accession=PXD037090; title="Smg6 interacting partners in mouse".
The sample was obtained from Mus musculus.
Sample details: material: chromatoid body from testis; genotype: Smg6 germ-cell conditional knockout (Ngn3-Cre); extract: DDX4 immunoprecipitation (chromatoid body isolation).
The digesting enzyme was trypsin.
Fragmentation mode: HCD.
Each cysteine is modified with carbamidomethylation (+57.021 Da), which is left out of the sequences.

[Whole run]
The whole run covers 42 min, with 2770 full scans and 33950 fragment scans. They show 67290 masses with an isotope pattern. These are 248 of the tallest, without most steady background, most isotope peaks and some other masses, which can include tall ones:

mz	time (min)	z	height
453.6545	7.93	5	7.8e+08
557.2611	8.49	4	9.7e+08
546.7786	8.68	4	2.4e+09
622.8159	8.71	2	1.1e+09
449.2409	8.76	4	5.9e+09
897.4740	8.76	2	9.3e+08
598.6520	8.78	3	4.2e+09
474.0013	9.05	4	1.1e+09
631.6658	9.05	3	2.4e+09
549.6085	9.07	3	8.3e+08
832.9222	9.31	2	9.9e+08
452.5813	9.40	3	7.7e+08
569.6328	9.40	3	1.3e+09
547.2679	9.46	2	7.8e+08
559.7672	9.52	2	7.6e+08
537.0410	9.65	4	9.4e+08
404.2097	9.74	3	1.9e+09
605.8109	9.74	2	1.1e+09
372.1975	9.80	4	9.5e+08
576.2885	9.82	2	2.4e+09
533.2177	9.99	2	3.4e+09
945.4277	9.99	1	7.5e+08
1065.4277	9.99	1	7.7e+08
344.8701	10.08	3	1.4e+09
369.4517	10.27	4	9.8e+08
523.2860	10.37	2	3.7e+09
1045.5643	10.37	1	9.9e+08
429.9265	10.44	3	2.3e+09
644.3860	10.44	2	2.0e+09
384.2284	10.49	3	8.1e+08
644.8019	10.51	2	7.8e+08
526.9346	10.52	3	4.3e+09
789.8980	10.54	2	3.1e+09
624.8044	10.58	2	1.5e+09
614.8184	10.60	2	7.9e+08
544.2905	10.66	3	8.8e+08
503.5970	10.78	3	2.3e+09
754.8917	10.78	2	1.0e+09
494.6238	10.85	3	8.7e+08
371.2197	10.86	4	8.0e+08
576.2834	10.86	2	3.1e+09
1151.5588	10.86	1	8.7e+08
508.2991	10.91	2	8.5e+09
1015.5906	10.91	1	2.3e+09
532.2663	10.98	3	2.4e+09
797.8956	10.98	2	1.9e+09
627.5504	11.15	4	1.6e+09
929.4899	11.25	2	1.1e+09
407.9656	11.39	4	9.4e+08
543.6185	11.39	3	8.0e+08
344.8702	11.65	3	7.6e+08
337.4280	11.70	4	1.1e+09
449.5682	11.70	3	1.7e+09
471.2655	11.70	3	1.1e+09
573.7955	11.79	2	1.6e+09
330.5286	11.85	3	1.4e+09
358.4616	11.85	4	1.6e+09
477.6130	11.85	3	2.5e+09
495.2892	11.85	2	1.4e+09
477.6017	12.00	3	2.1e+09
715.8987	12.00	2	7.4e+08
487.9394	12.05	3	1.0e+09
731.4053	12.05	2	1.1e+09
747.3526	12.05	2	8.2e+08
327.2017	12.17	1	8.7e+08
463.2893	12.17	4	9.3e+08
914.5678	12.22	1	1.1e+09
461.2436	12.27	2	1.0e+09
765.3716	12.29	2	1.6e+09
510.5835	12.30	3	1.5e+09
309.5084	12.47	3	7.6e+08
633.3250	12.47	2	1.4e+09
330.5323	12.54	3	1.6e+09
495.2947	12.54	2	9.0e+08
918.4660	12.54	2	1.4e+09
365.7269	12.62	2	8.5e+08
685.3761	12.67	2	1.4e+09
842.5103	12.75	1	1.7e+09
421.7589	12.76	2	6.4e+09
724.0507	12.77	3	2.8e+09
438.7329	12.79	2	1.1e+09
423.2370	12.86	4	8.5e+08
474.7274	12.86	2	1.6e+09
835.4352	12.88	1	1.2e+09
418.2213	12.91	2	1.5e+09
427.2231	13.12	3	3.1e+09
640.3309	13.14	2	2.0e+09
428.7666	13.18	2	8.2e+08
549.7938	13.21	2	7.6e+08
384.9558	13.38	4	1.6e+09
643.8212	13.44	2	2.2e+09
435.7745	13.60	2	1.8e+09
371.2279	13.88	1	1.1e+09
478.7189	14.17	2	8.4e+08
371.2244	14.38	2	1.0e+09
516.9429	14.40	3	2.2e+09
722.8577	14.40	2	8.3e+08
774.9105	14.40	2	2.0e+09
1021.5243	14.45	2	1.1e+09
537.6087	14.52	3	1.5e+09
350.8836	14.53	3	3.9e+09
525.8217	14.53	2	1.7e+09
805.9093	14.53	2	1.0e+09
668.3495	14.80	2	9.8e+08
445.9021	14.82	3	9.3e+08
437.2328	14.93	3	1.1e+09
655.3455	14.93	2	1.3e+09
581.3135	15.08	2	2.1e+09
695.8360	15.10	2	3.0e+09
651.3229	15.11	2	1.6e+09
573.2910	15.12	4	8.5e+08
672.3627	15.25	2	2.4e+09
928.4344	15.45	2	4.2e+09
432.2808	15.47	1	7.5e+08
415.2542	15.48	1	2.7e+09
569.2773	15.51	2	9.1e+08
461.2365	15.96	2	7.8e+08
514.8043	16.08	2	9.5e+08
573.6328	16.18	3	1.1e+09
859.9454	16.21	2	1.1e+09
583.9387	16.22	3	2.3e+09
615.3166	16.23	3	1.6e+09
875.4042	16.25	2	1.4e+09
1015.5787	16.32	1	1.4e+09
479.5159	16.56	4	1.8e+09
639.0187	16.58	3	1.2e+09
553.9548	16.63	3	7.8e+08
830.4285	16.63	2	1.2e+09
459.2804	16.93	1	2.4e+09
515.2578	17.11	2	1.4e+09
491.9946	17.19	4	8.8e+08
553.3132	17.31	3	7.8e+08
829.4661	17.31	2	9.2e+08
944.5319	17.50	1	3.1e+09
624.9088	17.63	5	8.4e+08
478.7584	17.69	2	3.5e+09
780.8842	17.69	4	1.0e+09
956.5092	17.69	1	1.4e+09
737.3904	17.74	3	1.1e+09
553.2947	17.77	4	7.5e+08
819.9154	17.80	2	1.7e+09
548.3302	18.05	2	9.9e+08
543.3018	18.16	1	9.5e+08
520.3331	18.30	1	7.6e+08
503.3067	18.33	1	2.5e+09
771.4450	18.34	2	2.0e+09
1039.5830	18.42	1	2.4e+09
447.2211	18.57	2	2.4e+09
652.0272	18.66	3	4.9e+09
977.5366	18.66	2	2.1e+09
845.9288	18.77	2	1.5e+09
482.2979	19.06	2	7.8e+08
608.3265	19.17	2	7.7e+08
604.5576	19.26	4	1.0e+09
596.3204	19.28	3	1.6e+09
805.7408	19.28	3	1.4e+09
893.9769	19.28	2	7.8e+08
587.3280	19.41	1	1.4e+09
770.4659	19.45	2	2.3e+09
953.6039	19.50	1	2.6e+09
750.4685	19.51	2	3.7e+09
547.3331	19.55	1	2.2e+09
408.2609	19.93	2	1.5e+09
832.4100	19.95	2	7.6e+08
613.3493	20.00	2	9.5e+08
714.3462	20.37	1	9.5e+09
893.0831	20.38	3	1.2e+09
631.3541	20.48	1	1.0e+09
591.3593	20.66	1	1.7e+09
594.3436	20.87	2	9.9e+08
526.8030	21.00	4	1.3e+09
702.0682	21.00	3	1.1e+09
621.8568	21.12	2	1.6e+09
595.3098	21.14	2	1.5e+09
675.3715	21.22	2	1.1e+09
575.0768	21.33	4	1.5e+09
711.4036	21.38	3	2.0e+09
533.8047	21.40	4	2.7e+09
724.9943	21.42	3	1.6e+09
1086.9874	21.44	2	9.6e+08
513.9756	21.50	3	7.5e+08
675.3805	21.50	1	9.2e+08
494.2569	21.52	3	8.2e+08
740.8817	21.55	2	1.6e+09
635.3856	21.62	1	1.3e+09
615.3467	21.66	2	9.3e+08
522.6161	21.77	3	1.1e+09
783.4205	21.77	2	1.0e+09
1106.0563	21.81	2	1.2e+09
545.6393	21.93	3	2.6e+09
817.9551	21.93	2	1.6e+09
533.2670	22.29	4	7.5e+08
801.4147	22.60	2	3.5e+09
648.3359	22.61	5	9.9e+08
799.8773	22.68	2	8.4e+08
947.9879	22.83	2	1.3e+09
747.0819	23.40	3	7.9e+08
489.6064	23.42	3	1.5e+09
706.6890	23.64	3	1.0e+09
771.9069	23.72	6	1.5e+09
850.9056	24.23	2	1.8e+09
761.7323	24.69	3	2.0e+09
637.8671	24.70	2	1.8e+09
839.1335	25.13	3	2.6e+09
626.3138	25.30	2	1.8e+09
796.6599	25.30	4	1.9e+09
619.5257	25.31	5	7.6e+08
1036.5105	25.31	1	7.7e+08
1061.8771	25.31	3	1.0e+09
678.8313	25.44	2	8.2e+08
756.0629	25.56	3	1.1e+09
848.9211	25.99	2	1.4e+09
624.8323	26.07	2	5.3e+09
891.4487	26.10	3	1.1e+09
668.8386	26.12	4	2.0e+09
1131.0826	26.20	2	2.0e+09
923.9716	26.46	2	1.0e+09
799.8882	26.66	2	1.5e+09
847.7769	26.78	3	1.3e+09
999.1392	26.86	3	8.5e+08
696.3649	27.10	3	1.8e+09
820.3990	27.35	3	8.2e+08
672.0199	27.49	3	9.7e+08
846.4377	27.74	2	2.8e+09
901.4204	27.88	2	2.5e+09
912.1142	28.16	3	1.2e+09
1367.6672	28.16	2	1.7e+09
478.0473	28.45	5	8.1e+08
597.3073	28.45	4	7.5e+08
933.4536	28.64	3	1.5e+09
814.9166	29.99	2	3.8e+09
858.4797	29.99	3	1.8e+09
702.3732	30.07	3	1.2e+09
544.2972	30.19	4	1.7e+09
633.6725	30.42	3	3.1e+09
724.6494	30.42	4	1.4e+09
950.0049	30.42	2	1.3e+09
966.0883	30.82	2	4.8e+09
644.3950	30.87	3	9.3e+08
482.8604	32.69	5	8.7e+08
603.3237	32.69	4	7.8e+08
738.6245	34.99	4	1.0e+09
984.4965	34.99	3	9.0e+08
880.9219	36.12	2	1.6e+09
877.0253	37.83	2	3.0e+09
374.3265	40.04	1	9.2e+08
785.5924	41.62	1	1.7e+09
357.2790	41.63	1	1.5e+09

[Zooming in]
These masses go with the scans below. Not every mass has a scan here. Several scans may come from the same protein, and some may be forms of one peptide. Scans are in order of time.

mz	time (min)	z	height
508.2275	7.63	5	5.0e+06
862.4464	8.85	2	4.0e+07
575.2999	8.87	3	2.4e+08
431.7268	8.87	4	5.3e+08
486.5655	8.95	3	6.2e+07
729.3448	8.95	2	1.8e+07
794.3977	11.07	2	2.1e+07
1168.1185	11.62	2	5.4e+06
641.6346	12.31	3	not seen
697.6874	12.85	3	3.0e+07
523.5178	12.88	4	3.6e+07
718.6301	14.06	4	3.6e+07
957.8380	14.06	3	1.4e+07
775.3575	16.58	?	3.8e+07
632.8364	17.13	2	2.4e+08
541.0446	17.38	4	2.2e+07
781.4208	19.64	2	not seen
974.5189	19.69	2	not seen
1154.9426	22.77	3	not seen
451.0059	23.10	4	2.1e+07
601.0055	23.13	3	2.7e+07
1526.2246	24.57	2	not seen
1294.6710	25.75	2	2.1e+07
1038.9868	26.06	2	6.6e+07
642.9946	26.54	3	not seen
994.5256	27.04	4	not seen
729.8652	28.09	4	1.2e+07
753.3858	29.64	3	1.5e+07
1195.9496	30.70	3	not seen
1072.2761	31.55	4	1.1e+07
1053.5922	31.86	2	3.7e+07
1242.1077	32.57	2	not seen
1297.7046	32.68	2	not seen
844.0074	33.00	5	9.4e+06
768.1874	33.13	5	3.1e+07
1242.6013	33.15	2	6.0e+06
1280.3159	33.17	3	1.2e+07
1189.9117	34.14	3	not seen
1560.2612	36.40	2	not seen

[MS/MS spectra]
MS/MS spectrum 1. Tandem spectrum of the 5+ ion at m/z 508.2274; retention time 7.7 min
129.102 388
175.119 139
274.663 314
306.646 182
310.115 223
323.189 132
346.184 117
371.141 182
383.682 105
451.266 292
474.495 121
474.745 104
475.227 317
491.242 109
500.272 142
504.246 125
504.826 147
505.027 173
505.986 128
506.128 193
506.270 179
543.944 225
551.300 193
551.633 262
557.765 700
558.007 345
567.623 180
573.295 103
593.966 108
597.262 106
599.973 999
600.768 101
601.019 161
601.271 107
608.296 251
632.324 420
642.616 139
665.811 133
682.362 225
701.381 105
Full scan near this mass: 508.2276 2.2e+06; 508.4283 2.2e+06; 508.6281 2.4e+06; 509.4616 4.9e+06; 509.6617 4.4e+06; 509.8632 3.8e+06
Rank 1: HGDCRDPVQQPHEGGTPGHGNER (confidence 90%)
Marked peaks: y4 at 475.23; b3 at 310.12; b6^2 at 371.14; y5^2 at 306.65; parent-17^5 13C at 505.03; parent-17^5 at 504.83; b18^3 at 642.62; y1 at 175.12; b10^2 at 597.26; y7^2 at 383.68

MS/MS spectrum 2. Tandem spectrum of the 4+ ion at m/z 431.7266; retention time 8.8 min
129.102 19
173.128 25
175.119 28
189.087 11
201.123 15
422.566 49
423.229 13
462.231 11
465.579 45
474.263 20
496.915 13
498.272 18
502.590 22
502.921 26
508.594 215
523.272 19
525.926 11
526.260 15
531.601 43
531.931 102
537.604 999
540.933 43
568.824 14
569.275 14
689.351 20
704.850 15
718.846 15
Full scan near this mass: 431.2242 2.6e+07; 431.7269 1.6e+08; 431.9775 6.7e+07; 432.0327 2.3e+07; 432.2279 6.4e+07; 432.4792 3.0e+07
Rank 1: LSEENRHLRDEGLR (confidence 99%)
Marked peaks: y13^3 at 537.60; y12^3 at 508.59; y10^3 at 422.57; y11^3 at 465.58; y1 at 175.12; a2 at 173.13; y4 at 474.26; y11-17^2 at 689.35; y8^2 at 498.27; b12^2 at 718.85; b2 at 201.12

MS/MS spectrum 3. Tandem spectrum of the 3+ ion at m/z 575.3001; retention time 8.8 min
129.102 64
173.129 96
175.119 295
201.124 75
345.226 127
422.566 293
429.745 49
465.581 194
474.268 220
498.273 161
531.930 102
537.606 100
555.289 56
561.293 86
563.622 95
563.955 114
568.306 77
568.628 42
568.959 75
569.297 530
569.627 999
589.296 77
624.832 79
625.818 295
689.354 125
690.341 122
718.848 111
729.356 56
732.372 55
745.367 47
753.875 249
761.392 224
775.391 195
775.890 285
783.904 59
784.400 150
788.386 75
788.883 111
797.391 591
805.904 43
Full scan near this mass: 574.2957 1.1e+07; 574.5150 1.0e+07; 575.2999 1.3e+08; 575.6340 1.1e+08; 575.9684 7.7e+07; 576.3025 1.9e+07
The same neutral mass as scan 2, at another charge and at about the same time. Shared peaks include scan 2's b2, b12^2, y1, y4, y8^2, y11^3 and y13^3.
Rank 1: LSEENRHLRDEGLR (confidence 99%)
Marked peaks: parent-17^3 at 569.63; y13-17^2 at 797.39; parent-18^3 at 569.30; y1 at 175.12; b10^2 at 625.82; b13^2 13C at 775.89; y12-17^2 at 753.88; y4 at 474.27; b13^2 at 775.39; y11^3 at 465.58; y8^2 at 498.27; y3 at 345.23; y11-17^2 at 689.35; b11^2 at 690.34; b12^2 at 718.85; y13^3 at 537.61; a2 at 173.13; y10-17^2 at 624.83; y5 at 589.30; b9^2 at 568.31; b2 at 201.12; b6 at 729.36; y7^2 at 429.75; y13^2 at 805.90

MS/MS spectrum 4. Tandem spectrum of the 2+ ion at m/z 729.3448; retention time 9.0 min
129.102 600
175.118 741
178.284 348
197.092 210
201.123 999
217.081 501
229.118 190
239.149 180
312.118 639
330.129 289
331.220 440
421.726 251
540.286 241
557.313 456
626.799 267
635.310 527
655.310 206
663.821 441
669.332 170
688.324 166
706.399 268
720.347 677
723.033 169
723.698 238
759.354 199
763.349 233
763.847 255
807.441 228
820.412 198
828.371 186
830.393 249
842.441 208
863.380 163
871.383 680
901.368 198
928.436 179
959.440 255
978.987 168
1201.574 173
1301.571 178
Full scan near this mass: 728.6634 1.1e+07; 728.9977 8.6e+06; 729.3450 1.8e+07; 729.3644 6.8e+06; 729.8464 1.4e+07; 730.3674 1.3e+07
Rank 1: MGPSGGEGVEPERR (confidence 90%)
Marked peaks: y1 at 175.12; y12^2 at 635.31; y4 at 557.31; y13^2 at 663.82; y2 at 331.22; y12-17^2 at 626.80; y7^2 at 421.73; y4-17 at 540.29; y7 at 842.44; y13-17^2 at 655.31; b10 at 901.37; y5-17 at 669.33

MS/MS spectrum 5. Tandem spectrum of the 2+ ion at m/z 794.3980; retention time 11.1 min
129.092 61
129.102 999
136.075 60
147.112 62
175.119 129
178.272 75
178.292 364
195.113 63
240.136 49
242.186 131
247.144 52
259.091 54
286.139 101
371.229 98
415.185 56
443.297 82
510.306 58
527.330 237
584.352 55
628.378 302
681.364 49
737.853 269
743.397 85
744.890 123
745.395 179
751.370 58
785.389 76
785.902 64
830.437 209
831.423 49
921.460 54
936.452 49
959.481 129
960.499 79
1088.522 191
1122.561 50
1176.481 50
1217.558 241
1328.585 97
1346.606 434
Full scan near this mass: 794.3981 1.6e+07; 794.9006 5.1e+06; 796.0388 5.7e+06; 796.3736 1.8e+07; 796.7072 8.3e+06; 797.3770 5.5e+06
Rank 1: IKEEEESDTPGVRV (confidence 99%)
Marked peaks: y12 at 1346.61; y6 at 628.38; y13^2 at 737.85; y11 at 1217.56; y5 at 527.33; y8 at 830.44; y10 at 1088.52; b2 at 242.19; y9 at 959.48; b3 at 371.23; y12-18 at 1328.59; y7 at 743.40; parent-18^2 at 785.39; y5-17 at 510.31; EE internal at 259.09

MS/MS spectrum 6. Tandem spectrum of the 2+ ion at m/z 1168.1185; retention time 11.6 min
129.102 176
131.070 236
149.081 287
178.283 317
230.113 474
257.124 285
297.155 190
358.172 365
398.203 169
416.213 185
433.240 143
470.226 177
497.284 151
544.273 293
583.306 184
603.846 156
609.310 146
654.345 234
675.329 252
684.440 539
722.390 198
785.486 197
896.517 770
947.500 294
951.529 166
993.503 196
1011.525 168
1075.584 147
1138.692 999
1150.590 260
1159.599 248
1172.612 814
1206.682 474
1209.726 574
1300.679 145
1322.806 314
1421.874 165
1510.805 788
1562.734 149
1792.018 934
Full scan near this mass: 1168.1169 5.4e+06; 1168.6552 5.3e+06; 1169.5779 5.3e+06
Rank 1: LQQQAQQPLQPQPQPQPQPR (confidence 90%)
Marked peaks: y10 at 1172.61; y13 at 1510.81; y8 at 947.50; parent-17^2 at 1159.60; y6 at 722.39; y4 at 497.28; y11 at 1300.68
Looks chimeric with: SVTQQPGSEVIAPQKTPAQLKK (2+), giving b4 at 416.21; b5 at 544.27; y6 at 684.44; y7 at 785.49; y10 at 1138.69; y11 at 1209.73; y12 at 1322.81; y13 at 1421.87; y17 at 1792.02

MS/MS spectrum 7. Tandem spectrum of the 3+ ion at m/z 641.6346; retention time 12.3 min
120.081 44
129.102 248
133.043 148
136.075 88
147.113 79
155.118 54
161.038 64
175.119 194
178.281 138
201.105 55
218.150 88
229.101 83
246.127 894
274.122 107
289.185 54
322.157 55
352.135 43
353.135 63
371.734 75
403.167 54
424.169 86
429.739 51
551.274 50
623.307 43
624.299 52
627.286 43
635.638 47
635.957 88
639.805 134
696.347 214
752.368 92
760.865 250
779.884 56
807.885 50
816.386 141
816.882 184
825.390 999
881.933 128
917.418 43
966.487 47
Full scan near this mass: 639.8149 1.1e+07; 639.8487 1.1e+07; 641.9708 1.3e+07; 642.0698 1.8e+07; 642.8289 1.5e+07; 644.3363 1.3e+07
Rank 1: CIEELCQKREELCR (confidence 90%)
Marked peaks: y12^2 at 825.39; a2 at 246.13; y11^2 at 760.87; y10^2 at 696.35; y1 at 175.12; y12-17^2 at 816.88; a1 at 133.04; y12-18^2 at 816.39; y9^2 at 639.81; y13^2 at 881.93; b2 at 274.12; parent-17^3 at 635.96; b3 at 403.17; y8-17^2 at 551.27; b5-18 at 627.29

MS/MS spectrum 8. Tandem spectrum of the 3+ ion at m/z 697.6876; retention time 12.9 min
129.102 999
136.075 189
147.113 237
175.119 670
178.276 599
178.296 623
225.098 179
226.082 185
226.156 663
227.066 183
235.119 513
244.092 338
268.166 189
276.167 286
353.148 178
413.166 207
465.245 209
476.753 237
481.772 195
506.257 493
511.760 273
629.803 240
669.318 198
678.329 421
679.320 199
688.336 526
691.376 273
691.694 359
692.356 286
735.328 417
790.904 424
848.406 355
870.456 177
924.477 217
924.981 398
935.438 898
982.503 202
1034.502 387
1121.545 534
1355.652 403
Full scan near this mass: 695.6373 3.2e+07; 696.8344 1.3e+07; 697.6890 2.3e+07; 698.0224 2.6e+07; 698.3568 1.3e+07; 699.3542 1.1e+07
Rank 1: QDGPLPKPHSVSLNDTETR (confidence 99%)
Marked peaks: y8 at 935.44; y1 at 175.12; PK internal at 226.16; y10 at 1121.55; PH internal at 235.12; y4 at 506.26; y14^2 at 790.90; y12^2 at 678.33; y6 at 735.33; y12 at 1355.65; y17^2 13C at 924.98; y9 at 1034.50; parent-18^3 at 691.69; y7 at 848.41; b2 at 244.09; y2 at 276.17; y11^2 at 629.80; b9-18^2 at 476.75; y17^2 at 924.48; y12-18^2 at 669.32; GPL internal at 268.17; b2-18 at 226.08; b2-17 at 227.07; HS internal at 225.10

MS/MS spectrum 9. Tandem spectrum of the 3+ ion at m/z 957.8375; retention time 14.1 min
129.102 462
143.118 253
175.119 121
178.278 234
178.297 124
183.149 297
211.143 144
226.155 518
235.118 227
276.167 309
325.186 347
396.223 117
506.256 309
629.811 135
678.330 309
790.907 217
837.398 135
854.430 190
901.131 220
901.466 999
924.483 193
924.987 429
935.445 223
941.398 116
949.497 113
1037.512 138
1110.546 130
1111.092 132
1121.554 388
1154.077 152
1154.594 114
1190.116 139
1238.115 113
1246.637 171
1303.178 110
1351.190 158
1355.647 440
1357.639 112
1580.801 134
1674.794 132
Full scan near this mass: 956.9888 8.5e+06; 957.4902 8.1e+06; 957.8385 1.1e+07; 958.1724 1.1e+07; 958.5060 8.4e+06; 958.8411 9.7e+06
Relative to scan 8, this peptide measures about 780.45 Da heavier. Recurring here: scan 8's y4, y8, y10, y11^2, y12, y12^2, y14^2 and y17^2.
Rank 1: AVPLNASKQDGPLPKPHSVSLNDTETR (confidence 90%)
Marked peaks: y12 at 1355.65; y10 at 1121.55; PLN internal at 325.19; y2 at 276.17; y4 at 506.26; y12^2 at 678.33; a2 at 143.12; y8 at 935.45; y25^3 at 901.13; y14^2 at 790.91; y17^2 at 924.48; y25^2 at 1351.19; y19-17^2 at 1037.51; y11^2 at 629.81; y14 at 1580.80; y1 at 175.12; PLNA internal at 396.22

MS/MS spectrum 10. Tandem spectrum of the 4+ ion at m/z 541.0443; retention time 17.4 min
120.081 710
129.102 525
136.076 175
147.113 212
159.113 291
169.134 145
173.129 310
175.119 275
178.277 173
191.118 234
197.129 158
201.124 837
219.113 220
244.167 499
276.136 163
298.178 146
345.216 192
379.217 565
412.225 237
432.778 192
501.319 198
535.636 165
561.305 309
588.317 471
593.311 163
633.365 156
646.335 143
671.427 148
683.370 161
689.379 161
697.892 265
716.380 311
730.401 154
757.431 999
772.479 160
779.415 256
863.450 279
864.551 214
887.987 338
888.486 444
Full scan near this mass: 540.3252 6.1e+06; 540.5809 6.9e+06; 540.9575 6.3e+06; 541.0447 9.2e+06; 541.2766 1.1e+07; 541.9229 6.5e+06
Rank 1: ISSVSEVMKDSKLPVAQSQK (confidence 90%)
Marked peaks: y7 at 757.43; b2 at 201.12; y7^2 at 379.22; y1-18 at 129.10; y16^2 13C at 888.49; y16^2 at 887.99; a2 at 173.13; y5 at 561.31; y1 at 147.11; y19^3 at 683.37; y13^2 at 730.40; b12^2 at 646.34

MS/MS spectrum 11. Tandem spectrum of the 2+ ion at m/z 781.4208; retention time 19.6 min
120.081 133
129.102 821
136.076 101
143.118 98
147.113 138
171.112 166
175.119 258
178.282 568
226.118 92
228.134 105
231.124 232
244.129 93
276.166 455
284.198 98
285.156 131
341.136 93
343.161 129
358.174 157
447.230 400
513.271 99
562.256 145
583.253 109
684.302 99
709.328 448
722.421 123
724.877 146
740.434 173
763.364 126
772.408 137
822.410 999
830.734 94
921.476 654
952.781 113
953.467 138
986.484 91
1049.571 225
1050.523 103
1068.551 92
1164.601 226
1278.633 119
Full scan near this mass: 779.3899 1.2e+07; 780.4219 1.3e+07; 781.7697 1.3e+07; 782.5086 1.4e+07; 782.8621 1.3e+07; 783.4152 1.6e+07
Rank 1: LGLNDKVLFDNTGR (confidence 99%)
Marked peaks: y7 at 822.41; y8 at 921.48; y6 at 709.33; y4 at 447.23; y1 at 175.12; y10 at 1164.60; y9 at 1049.57; b7 at 740.43; b2 at 171.11; NDK internal at 358.17; y13^2 at 724.88; y5 at 562.26; parent-18^2 at 772.41; imm F at 120.08; GLN internal at 285.16; LND internal at 343.16; b7-18 at 722.42; y11 at 1278.63; LN internal at 228.13; a2 at 143.12; b3 at 284.20; DK internal at 244.13

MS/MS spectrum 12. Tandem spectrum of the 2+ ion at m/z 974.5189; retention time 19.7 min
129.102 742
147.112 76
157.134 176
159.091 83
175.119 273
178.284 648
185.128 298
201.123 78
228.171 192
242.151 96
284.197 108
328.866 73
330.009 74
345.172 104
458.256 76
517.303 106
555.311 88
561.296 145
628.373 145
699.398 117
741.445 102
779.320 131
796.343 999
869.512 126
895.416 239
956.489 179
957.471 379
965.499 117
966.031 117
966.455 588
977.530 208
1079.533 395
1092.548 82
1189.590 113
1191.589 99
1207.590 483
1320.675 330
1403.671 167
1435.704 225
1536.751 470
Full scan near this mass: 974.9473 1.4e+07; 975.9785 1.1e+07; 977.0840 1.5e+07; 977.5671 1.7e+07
Rank 1: AIVKTDIQIAVPSGCYGR (confidence 99%)
Marked peaks: y7 at 796.34; y9 at 966.46; y11 at 1207.59; y14 at 1536.75; y10 at 1079.53; y12 at 1320.68; b2 at 185.13; y1 at 175.12; y8 at 895.42; y13 at 1435.70; VK internal at 228.17; a2 at 157.13; b6 at 628.37; y7-17 at 779.32; b8 at 869.51; y11-18 at 1189.59; b3 at 284.20; b7 at 741.45; IQ internal at 242.15

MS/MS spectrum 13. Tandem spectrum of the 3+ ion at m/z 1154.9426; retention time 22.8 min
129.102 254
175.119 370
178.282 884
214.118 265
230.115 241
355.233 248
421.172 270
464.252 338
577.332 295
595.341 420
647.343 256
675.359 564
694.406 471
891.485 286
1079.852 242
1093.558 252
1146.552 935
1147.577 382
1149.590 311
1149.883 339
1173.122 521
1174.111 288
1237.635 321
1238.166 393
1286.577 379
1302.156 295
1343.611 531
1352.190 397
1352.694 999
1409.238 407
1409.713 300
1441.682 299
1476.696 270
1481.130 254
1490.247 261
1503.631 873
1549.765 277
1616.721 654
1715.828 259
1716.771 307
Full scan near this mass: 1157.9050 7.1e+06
Rank 1: ILQEYITQEGHKLETGAPRPPATVTNAVSWR (confidence 60%)
Marked peaks: y25^2 13C at 1352.69; y22^2 at 1173.12; y25^2 at 1352.19; y1 at 175.12; y23^2 at 1237.64; y27^2 at 1490.25; b5 at 647.34; b3 at 355.23
Looks chimeric with: SPPTVLVICGPGNNGGDGLVCAR (2+), giving b6 at 595.34; y6 at 675.36; b7 at 694.41; y13 at 1286.58; y14 at 1343.61; y15 at 1503.63; y16 at 1616.72

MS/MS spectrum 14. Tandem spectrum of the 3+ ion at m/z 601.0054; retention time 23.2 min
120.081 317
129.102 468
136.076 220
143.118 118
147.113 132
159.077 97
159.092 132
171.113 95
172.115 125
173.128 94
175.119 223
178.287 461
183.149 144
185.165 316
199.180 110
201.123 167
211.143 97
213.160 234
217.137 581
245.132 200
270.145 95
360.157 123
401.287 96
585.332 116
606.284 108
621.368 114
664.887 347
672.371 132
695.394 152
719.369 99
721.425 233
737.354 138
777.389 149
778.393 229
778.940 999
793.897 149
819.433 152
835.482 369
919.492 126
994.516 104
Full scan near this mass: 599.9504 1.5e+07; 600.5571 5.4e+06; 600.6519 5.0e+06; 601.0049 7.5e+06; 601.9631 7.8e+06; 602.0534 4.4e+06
Rank 1: MLDISGDRGVLKDIIR (confidence 90%)
Marked peaks: y14^2 at 778.94; a2 at 217.14; y15^2 at 835.48; y12^2 at 664.89; y13^2 at 721.43; y1 at 175.12; b2 at 245.13; b3 at 360.16; y11^2 at 621.37; y3 at 401.29

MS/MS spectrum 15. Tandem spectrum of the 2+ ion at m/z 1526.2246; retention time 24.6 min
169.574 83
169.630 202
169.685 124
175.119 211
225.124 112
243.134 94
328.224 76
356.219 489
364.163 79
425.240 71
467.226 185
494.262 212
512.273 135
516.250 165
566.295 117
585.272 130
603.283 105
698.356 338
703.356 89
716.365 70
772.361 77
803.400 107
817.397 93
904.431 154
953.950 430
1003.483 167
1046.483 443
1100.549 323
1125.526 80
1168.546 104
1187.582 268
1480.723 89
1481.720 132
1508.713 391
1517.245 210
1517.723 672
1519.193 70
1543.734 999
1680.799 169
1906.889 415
Rank 1: (+42.01)-SLICSISNEVPEHPCVSPVSNHVYER (confidence 99%)
Marked peaks: y13 at 1543.73; parent-17^2 at 1517.72; b3 at 356.22; b9 at 1046.48; y16^2 at 953.95; y16 at 1906.89; b13 at 1508.71; b6-18 at 698.36; y9 at 1100.55; y10 at 1187.58; y1 at 175.12; y3 at 467.23; y14 at 1680.80; b4 at 516.25; y7 at 904.43; a13 13C at 1481.72; b5-18 at 585.27; y4 at 566.30; b2-18 at 225.12; b7 at 803.40; b5 at 603.28; y20^2 at 1168.55; b2 at 243.13; y6 at 817.40; y5 at 703.36; a13 at 1480.72; PEH internal at 364.16; a3 at 328.22; b6 at 716.37

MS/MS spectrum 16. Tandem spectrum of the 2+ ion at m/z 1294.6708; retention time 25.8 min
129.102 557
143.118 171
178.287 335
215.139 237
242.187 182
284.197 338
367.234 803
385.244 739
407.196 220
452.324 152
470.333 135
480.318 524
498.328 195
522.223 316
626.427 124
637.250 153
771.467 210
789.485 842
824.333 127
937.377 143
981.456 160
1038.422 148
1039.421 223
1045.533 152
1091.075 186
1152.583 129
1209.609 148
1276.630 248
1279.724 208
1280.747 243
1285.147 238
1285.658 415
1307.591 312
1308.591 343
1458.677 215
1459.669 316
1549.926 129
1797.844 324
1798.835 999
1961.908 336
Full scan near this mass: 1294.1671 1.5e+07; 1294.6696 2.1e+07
Rank 1: none found

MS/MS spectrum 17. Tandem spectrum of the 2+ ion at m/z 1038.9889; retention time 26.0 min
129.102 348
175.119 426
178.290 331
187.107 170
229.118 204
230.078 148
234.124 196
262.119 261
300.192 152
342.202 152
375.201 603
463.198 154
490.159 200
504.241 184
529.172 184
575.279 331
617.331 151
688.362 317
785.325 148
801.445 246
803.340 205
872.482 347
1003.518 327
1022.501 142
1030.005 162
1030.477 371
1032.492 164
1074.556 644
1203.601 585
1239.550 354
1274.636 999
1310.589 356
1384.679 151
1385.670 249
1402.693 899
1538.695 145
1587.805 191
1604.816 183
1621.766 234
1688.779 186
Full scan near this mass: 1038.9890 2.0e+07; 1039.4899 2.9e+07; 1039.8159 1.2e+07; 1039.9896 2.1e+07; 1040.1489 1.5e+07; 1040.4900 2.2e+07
Rank 1: (+42.01)-MDNSGKQAEAMALLAEAER (confidence 99%)
Marked peaks: y12 at 1274.64; y13 at 1402.69; y10 at 1074.56; y3 at 375.20; y11 at 1203.60; y1 at 175.12; parent-17^2 at 1030.48; y8 at 872.48; y5 at 575.28; y9 at 1003.52; y6 at 688.36; y13-17 at 1385.67; y7 at 801.45; b7 at 803.34; b4 at 490.16; y15 at 1587.81; y4 at 504.24; b5-18 at 529.17; y13-18 at 1384.68; b7-18 at 785.33; DN internal at 230.08
Looks chimeric with: NFLYDIAGCSGNFTVQNR (2+), giving b2 at 262.12; y9 at 1022.50; y11 at 1239.55; y12 at 1310.59; y14 at 1538.70

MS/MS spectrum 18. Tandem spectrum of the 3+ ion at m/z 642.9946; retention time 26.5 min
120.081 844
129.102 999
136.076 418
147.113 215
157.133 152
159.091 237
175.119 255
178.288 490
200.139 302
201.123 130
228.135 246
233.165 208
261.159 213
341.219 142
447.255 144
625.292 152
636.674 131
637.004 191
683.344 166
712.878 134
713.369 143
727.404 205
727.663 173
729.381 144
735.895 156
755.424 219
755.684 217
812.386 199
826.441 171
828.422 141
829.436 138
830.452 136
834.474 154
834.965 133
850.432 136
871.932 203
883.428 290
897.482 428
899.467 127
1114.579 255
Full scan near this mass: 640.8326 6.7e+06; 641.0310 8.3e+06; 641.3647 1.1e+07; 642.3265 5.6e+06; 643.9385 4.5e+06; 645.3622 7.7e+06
Rank 1: ALGDRLAEAFAEELHER (confidence 90%)
Marked peaks: imm F at 120.08; b9 at 897.48; y7 at 883.43; y1 at 175.12; y15^2 at 871.93; y6 at 812.39; b8 at 826.44; y5 at 683.34; a2 at 157.13

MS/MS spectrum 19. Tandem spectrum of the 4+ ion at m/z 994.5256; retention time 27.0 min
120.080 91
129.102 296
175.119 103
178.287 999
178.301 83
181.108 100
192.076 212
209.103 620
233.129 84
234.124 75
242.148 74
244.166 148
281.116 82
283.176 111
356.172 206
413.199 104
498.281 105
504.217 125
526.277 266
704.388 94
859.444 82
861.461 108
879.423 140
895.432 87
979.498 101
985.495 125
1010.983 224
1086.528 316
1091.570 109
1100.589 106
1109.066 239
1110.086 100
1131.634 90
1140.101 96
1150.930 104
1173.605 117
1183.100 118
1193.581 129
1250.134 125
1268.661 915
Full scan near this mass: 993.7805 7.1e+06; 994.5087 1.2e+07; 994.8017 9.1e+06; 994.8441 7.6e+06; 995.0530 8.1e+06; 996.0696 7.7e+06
Rank 1: AHFGLPSVEAEDKEGKPPISVKFEIPYFTTSGIQVR via the M+1 peak (confidence 60%)
Marked peaks: y11 at 1268.66; b2 at 209.10; b5 at 526.28; b3 at 356.17; GKP internal at 283.18; a5 at 498.28; y1 at 175.12; a2 at 181.11; imm F at 120.08

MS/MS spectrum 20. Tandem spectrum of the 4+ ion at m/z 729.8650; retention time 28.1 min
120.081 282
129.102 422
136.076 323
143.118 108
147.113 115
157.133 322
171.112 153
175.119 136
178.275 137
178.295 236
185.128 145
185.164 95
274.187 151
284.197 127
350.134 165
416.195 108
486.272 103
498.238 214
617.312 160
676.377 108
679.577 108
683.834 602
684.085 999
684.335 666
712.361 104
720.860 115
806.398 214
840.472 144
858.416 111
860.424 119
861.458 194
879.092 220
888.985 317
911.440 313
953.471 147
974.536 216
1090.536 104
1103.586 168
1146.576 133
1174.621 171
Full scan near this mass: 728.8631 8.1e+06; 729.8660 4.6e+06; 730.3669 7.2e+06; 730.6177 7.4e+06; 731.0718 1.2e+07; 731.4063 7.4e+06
Rank 1: ALPGGGFIEEEKDELLQHFSATNQASK (confidence 60%)
Marked peaks: y25^4 13C at 684.09; y25^4 13C2 at 684.34; y25^4 at 683.83; y1-18 at 129.10; a2 at 157.13; y25^3 at 911.44; imm F at 120.08; y24^3 at 879.09; y8 at 806.40; y9 at 953.47; b2 at 185.13; y1 at 147.11; PGGGF internal at 416.20; y10 at 1090.54

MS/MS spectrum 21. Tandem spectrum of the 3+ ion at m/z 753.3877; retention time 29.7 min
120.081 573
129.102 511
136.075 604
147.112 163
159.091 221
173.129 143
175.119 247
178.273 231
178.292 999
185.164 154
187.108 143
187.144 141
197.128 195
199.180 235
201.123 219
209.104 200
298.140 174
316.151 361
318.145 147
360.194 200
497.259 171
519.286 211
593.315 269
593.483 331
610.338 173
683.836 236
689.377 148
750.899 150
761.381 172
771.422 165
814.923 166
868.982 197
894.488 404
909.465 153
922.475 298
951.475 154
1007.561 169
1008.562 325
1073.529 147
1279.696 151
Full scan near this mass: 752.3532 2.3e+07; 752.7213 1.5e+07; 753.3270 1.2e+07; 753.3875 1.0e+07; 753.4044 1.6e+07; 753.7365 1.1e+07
Rank 1: LSDVSQESEYLIGQVLHANR (confidence 99%)
Marked peaks: imm Y at 136.08; y8 at 894.49; b3 at 316.15; y16^2 at 922.48; y5-17 at 593.32; y1 at 175.12; b2 at 201.12; y3 at 360.19; b3-18 at 298.14; y5 at 610.34; y4 at 497.26; y9 at 1007.56; y14^2 at 814.92; a2 at 173.13

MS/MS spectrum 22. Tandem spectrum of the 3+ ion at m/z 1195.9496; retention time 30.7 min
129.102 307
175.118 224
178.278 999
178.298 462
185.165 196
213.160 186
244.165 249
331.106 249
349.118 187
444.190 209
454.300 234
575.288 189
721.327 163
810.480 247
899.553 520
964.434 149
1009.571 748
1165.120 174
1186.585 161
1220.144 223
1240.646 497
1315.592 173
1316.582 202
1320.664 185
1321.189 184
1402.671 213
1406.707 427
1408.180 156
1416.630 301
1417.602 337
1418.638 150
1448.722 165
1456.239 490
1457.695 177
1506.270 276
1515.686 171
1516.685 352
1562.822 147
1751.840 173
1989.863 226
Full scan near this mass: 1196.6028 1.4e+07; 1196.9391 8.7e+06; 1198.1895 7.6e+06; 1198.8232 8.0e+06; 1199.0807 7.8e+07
Rank 1: CSTLLVVGDNSPAVEAVVECNSRLDPINTTLLK via the M+1 peak (confidence 90%)
Marked peaks: y8 at 899.55; y27^2 at 1456.24; y26^2 at 1406.71; y1-18 at 129.10; b3-18 at 331.11; y22^2 at 1220.14; b4-18 at 444.19; b5 at 575.29; b3 at 349.12; b27^2 at 1448.72

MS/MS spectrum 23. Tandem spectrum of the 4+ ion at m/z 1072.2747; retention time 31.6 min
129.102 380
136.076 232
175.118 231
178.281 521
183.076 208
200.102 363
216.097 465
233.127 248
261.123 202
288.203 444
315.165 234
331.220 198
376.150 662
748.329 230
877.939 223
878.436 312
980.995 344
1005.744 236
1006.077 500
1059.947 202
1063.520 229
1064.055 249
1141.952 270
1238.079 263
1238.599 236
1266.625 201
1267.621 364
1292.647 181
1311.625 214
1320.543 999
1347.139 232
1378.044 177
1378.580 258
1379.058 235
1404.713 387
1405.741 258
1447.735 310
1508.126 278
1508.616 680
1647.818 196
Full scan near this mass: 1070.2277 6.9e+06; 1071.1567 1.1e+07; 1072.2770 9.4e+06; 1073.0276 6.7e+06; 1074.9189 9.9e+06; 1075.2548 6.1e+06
Rank 1: TNVANFPGHSGPITSIAFSEN(+0.98)GYYLATAADDSSVKLWDLR (confidence 80%)
Marked peaks: b2 at 216.10; y2 at 288.20; y12 at 1404.71; y22^2 at 1238.08; b3 at 315.17; imm Y at 136.08; y24^2 at 1347.14; y1 at 175.12; y19-18^2 at 1063.52; y23^2 at 1311.63; y15 at 1647.82; b13 at 1292.65

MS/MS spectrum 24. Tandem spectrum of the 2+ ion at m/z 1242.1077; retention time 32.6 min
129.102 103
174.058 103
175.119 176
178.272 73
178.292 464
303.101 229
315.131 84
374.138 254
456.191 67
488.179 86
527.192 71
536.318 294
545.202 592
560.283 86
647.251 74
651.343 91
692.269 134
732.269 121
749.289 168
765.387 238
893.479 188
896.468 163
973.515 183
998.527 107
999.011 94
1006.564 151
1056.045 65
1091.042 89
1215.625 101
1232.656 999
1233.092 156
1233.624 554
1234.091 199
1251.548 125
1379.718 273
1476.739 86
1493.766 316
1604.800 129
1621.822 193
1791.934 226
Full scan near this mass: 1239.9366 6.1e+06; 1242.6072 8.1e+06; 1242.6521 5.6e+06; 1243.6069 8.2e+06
Rank 1: (+42.01)-MEANGFGLQNFPELKNDTFLR (confidence 99%)
Marked peaks: y10 at 1232.66; b5 at 545.20; y12 at 1493.77; y4 at 536.32; y11 at 1379.72; b3 at 374.14; y6 at 765.39; b2 at 303.10; y15 at 1791.93; y13 at 1621.82; y7 at 893.48; y1 at 175.12; b7 at 749.29; y15^2 at 896.47; parent-18^2 at 1233.09; y8 at 1006.56; b6 at 692.27; y13-17 at 1604.80; b11 at 1251.55; b7-17 at 732.27; y17^2 at 998.53; b1 at 174.06; y10-17 at 1215.63; y5 at 651.34; y19^2 at 1091.04; y12-17 at 1476.74; b4 at 488.18; EAN internal at 315.13; b5-18 at 527.19

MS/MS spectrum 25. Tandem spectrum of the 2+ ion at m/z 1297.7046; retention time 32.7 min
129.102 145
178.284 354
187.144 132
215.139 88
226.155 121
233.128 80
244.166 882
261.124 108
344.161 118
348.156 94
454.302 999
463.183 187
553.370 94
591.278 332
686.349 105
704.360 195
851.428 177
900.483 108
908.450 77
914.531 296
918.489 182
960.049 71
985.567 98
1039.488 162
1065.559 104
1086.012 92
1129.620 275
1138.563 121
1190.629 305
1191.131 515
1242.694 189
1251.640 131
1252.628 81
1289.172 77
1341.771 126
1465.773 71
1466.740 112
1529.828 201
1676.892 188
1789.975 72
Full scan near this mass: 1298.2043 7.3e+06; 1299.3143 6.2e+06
Rank 1: TIPYSDKLFGMVLGSAPYTVPLPK (confidence 99%)
Marked peaks: y4 at 454.30; y2 at 244.17; y22^2 13C at 1191.13; PYSDK internal at 591.28; y22^2 at 1190.63; y8 at 914.53; y11 at 1129.62; y15 at 1529.83; PYSDKL internal at 704.36; y12 at 1242.69; y16 at 1676.89; PYSD internal at 463.18; b8 at 918.49; y1-18 at 129.10; a2 at 187.14; y13 at 1341.77; y2-18 at 226.16; PY internal at 261.12; b8-18 at 900.48; b9 at 1065.56; y9 at 985.57; y5 at 553.37; PYS internal at 348.16; b2 at 215.14; PY-28 internal at 233.13; parent-17^2 at 1289.17; y17 at 1789.98; b13 at 1465.77

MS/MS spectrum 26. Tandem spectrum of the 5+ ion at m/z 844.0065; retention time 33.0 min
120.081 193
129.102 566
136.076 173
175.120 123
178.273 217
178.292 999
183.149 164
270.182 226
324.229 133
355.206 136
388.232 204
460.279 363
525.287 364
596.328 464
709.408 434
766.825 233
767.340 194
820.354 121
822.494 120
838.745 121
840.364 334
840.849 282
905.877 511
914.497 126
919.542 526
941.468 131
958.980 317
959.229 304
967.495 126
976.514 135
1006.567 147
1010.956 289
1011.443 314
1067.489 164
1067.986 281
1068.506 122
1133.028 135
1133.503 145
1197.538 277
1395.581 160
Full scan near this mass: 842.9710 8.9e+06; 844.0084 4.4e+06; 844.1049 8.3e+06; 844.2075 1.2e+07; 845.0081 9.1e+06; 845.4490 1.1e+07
Rank 1: NYRGDVDMSEVEHFMPILMEKEEEGMLSPILAHGGVR (confidence 90%)
Marked peaks: y9 at 919.54; b15^2 at 905.88; y6 at 596.33; y7 at 709.41; y5 at 525.29; y9^2 at 460.28; b14^2 at 840.36; b17^2 at 1010.96; b18^2 13C at 1067.99; b20^2 at 1197.54; b13^2 at 766.83; y4 at 388.23; imm F at 120.08; imm Y at 136.08; b18^2 at 1067.49; b12 at 1395.58; y10 at 1006.57; y7^2 at 355.21; b19^2 at 1133.03; y18^2 at 976.51; PIL internal at 324.23; y18-18^2 at 967.50; y1 at 175.12; b7 at 820.35; y8 at 822.49

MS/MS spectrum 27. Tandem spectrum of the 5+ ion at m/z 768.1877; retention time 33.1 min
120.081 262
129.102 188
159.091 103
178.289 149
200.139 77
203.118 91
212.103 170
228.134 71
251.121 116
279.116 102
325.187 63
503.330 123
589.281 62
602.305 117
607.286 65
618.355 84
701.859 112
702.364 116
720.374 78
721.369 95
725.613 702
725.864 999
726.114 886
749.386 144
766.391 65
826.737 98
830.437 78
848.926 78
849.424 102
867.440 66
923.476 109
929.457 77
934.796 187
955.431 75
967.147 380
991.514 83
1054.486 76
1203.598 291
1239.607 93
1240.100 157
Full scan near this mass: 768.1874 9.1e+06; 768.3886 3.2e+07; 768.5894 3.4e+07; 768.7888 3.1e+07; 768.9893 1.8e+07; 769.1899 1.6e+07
Rank 1: FMVQTIFAPPNISDMEAVWKEAKPDELMDSKLR (confidence 99%)
Marked peaks: y25^3 at 967.15; y10 at 1203.60; imm F at 120.08; y24^3 at 934.80; PN internal at 212.10; y21^2 13C at 1240.10; y4 at 503.33; y10^2 at 602.31; b6-18 at 702.36; a2 at 251.12; y15^2 at 923.48; imm W at 159.09; b2 at 279.12; b7-18 at 849.42; y21^3 at 826.74; y21^2 at 1239.61; y5 at 618.36; y8 at 991.51; b6 at 720.37; y14^2 at 830.44; y3-17^2 at 200.14; VQ internal at 228.13; b7 at 867.44; b5 at 607.29; y13^2 at 766.39; PNI internal at 325.19; b5-18 at 589.28

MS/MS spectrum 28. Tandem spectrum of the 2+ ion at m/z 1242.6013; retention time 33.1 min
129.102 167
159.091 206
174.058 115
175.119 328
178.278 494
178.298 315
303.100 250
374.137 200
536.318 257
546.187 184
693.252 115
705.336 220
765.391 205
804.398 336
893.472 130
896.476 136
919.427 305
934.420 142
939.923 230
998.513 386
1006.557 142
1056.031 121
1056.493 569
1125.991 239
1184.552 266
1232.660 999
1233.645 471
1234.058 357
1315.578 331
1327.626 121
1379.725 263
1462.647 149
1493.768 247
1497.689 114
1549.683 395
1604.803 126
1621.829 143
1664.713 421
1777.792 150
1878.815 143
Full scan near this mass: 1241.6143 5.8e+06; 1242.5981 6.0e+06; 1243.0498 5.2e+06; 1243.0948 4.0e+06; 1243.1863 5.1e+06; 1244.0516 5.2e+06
Relative to scan 24, the neutral mass is about 0.99 Da heavier. Recurring here: that scan's y7, y8, y10, y11, y12, y13, y15^2 and y17^2.
Rank 1: (+43.01)-MEANGFGLQNFPELKNDTFLR (confidence 75%)
Marked peaks: y10 at 1232.66; y17^2 at 998.51; y1 at 175.12; y11 at 1379.73; y4 at 536.32; y12 at 1493.77; y6 at 765.39; y13 at 1621.83; y8 at 1006.56; y15^2 at 896.48; y7 at 893.47; y13-17 at 1604.80

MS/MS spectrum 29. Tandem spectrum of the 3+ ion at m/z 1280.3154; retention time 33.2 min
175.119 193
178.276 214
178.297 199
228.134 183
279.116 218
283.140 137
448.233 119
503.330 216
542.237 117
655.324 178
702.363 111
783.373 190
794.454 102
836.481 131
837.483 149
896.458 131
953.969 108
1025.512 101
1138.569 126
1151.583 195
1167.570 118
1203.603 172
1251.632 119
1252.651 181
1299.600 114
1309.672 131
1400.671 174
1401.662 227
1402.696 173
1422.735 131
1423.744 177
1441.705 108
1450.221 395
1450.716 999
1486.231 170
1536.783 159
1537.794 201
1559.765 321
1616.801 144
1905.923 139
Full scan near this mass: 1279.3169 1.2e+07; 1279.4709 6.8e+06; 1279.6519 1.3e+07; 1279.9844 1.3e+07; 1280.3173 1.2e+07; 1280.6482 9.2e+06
Rank 1: FMVQTIFAPPN(+0.98)ISDMEAVWKEAKPDELMDSKLR via the M+1 peak (confidence 65%); else FMVQTIFAPPNISDMEAVWKEAKPDELMDSKLR via the M+2 peak (confidence 25%)
A deamidated peptide is hard to tell from a heavier isotope of the unmodified one.
Marked peaks (first sequence): y25^2 at 1450.72; y27^2 at 1559.77; b2 at 279.12; y4 at 503.33; y1 at 175.12; y10 at 1203.60; y26^2 at 1486.23; y19^2 at 1138.57; b6-18 at 702.36; y25-18^2 at 1441.71

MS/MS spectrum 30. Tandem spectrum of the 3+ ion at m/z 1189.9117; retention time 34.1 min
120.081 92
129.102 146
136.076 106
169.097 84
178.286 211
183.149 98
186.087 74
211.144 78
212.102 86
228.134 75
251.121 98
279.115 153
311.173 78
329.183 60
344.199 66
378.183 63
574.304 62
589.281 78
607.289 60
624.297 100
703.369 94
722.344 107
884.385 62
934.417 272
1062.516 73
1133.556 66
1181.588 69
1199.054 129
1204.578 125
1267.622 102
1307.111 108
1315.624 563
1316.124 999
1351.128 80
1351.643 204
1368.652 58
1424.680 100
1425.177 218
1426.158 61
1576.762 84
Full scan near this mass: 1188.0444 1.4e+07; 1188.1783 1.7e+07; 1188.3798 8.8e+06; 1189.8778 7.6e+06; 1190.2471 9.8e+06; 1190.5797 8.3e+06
Compared with scan 27, this peptide measures about 269.19 Da lighter. Recurring here: that scan's b2 and b5. Moved by the same mass: scan 27's y10 to 934.42 (y8 here).
Rank 1: FMVQTIFAPPNISDMEAVWKEAKPDELMDSK (confidence 90%)
Marked peaks: y23^2 13C at 1316.12; y23^2 at 1315.62; y8 at 934.42; y25^2 13C at 1425.18; b2 at 279.12; y1-18 at 129.10; y23-17^2 at 1307.11; y6 at 722.34; PPNISD internal at 624.30; y25^2 at 1424.68; a2 at 251.12; imm F at 120.08; y13 at 1576.76; VQT-18 internal at 311.17; b5-18 at 589.28; y9 at 1062.52; y10 at 1133.56; b3 at 378.18; VQT internal at 329.18; b5 at 607.29

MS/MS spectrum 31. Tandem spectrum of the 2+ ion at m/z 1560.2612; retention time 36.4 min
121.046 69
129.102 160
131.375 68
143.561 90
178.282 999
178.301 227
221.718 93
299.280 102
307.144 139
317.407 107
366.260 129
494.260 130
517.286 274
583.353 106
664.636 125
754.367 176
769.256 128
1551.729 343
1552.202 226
Rank 1: not identified

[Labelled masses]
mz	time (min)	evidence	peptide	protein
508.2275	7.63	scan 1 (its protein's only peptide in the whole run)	HGDCRDPVQQPHEGGTPGHGNER	Cacna1h (rests on one peptide)
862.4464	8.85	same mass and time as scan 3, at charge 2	LSEENRHLRDEGLR	Vapa
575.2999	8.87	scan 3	LSEENRHLRDEGLR	Vapa
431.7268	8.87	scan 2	LSEENRHLRDEGLR	Vapa
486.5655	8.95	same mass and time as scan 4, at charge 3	MGPSGGEGVEPERR	Lasp1
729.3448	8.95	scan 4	MGPSGGEGVEPERR	Lasp1
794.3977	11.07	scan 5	IKEEEESDTPGVRV	Rexo5
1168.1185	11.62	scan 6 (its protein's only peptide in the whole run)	LQQQAQQPLQPQPQPQPQPR	Ints7 (rests on one peptide)
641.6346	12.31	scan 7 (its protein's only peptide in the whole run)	CIEELCQKREELCR	Ssna1 (rests on one peptide)
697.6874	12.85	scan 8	QDGPLPKPHSVSLNDTETR	Vapa
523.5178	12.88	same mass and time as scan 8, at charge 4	QDGPLPKPHSVSLNDTETR	Vapa
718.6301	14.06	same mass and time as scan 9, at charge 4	AVPLNASKQDGPLPKPHSVSLNDTETR	Vapa
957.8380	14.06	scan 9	AVPLNASKQDGPLPKPHSVSLNDTETR	Vapa
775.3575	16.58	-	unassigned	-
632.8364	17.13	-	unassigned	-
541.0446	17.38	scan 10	ISSVSEVMKDSKLPVAQSQK	Immt
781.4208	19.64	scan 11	LGLNDKVLFDNTGR	Ap1m1
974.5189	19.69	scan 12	AIVKTDIQIAVPSGCYGR	Dut
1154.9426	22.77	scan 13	ILQEYITQEGHKLETGAPRPPATVTNAVSWR (uncertain)	Ap1m1, if the peptide is right
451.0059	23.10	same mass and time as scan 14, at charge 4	MLDISGDRGVLKDIIR	Fkbp6
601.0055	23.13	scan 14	MLDISGDRGVLKDIIR	Fkbp6
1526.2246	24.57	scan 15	(+42.01)-SLICSISNEVPEHPCVSPVSNHVYER	Prpf19
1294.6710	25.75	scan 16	unassigned	-
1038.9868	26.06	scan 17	(+42.01)-MDNSGKQAEAMALLAEAER	Napa
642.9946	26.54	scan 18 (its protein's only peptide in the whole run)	ALGDRLAEAFAEELHER	Mtr (rests on one peptide)
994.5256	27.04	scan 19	AHFGLPSVEAEDKEGKPPISVKFEIPYFTTSGIQVR via the M+1 peak (uncertain)	Ap1m1, if the peptide is right
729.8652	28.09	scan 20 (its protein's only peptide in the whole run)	ALPGGGFIEEEKDELLQHFSATNQASK (uncertain)	Rbm27, if the peptide is right (rests on one peptide)
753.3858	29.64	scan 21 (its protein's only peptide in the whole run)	LSDVSQESEYLIGQVLHANR	Tcte1 (rests on one peptide)
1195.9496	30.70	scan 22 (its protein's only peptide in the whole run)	CSTLLVVGDNSPAVEAVVECNSRLDPINTTLLK via the M+1 peak	Ndrg3 (rests on one peptide)
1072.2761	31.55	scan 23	TNVANFPGHSGPITSIAFSEN(+0.98)GYYLATAADDSSVKLWDLR (uncertain)	Prpf19, if the peptide is right
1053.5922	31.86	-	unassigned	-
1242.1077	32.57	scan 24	(+42.01)-MEANGFGLQNFPELKNDTFLR	Urod
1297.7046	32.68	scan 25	TIPYSDKLFGMVLGSAPYTVPLPK	Immt
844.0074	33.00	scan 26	NYRGDVDMSEVEHFMPILMEKEEEGMLSPILAHGGVR	Ap1m1
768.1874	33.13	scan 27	FMVQTIFAPPNISDMEAVWKEAKPDELMDSKLR	Vapa
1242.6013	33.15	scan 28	(+43.01)-MEANGFGLQNFPELKNDTFLR (uncertain)	Urod, if the peptide is right
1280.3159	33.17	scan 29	FMVQTIFAPPN(+0.98)ISDMEAVWKEAKPDELMDSKLR via the M+1 peak (uncertain)	Vapa
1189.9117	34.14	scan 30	FMVQTIFAPPNISDMEAVWKEAKPDELMDSK	Vapa
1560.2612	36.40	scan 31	unassigned	-

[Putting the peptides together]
- Scans 2, 3, 8, 9, 27, 29 and 30: 5 peptides of Vesicle-associated membrane protein-associated protein A (Vapa, Q9WV55). These scans cover residues 95-127, 147-173 and 189-202 of its 249 residues.
- Scans 10 and 25: 2 peptides of MICOS complex subunit Mic60 (Immt, Q8CAQ8). These scans cover residues 78-101 and 111-130 of its 757 residues.
- Scans 11 and 26: 2 peptides of AP-1 complex subunit mu-1 (Ap1m1, P35585). These scans cover residues 20-56 and 212-225 of its 423 residues. Scans 13 and 19 may belong here too.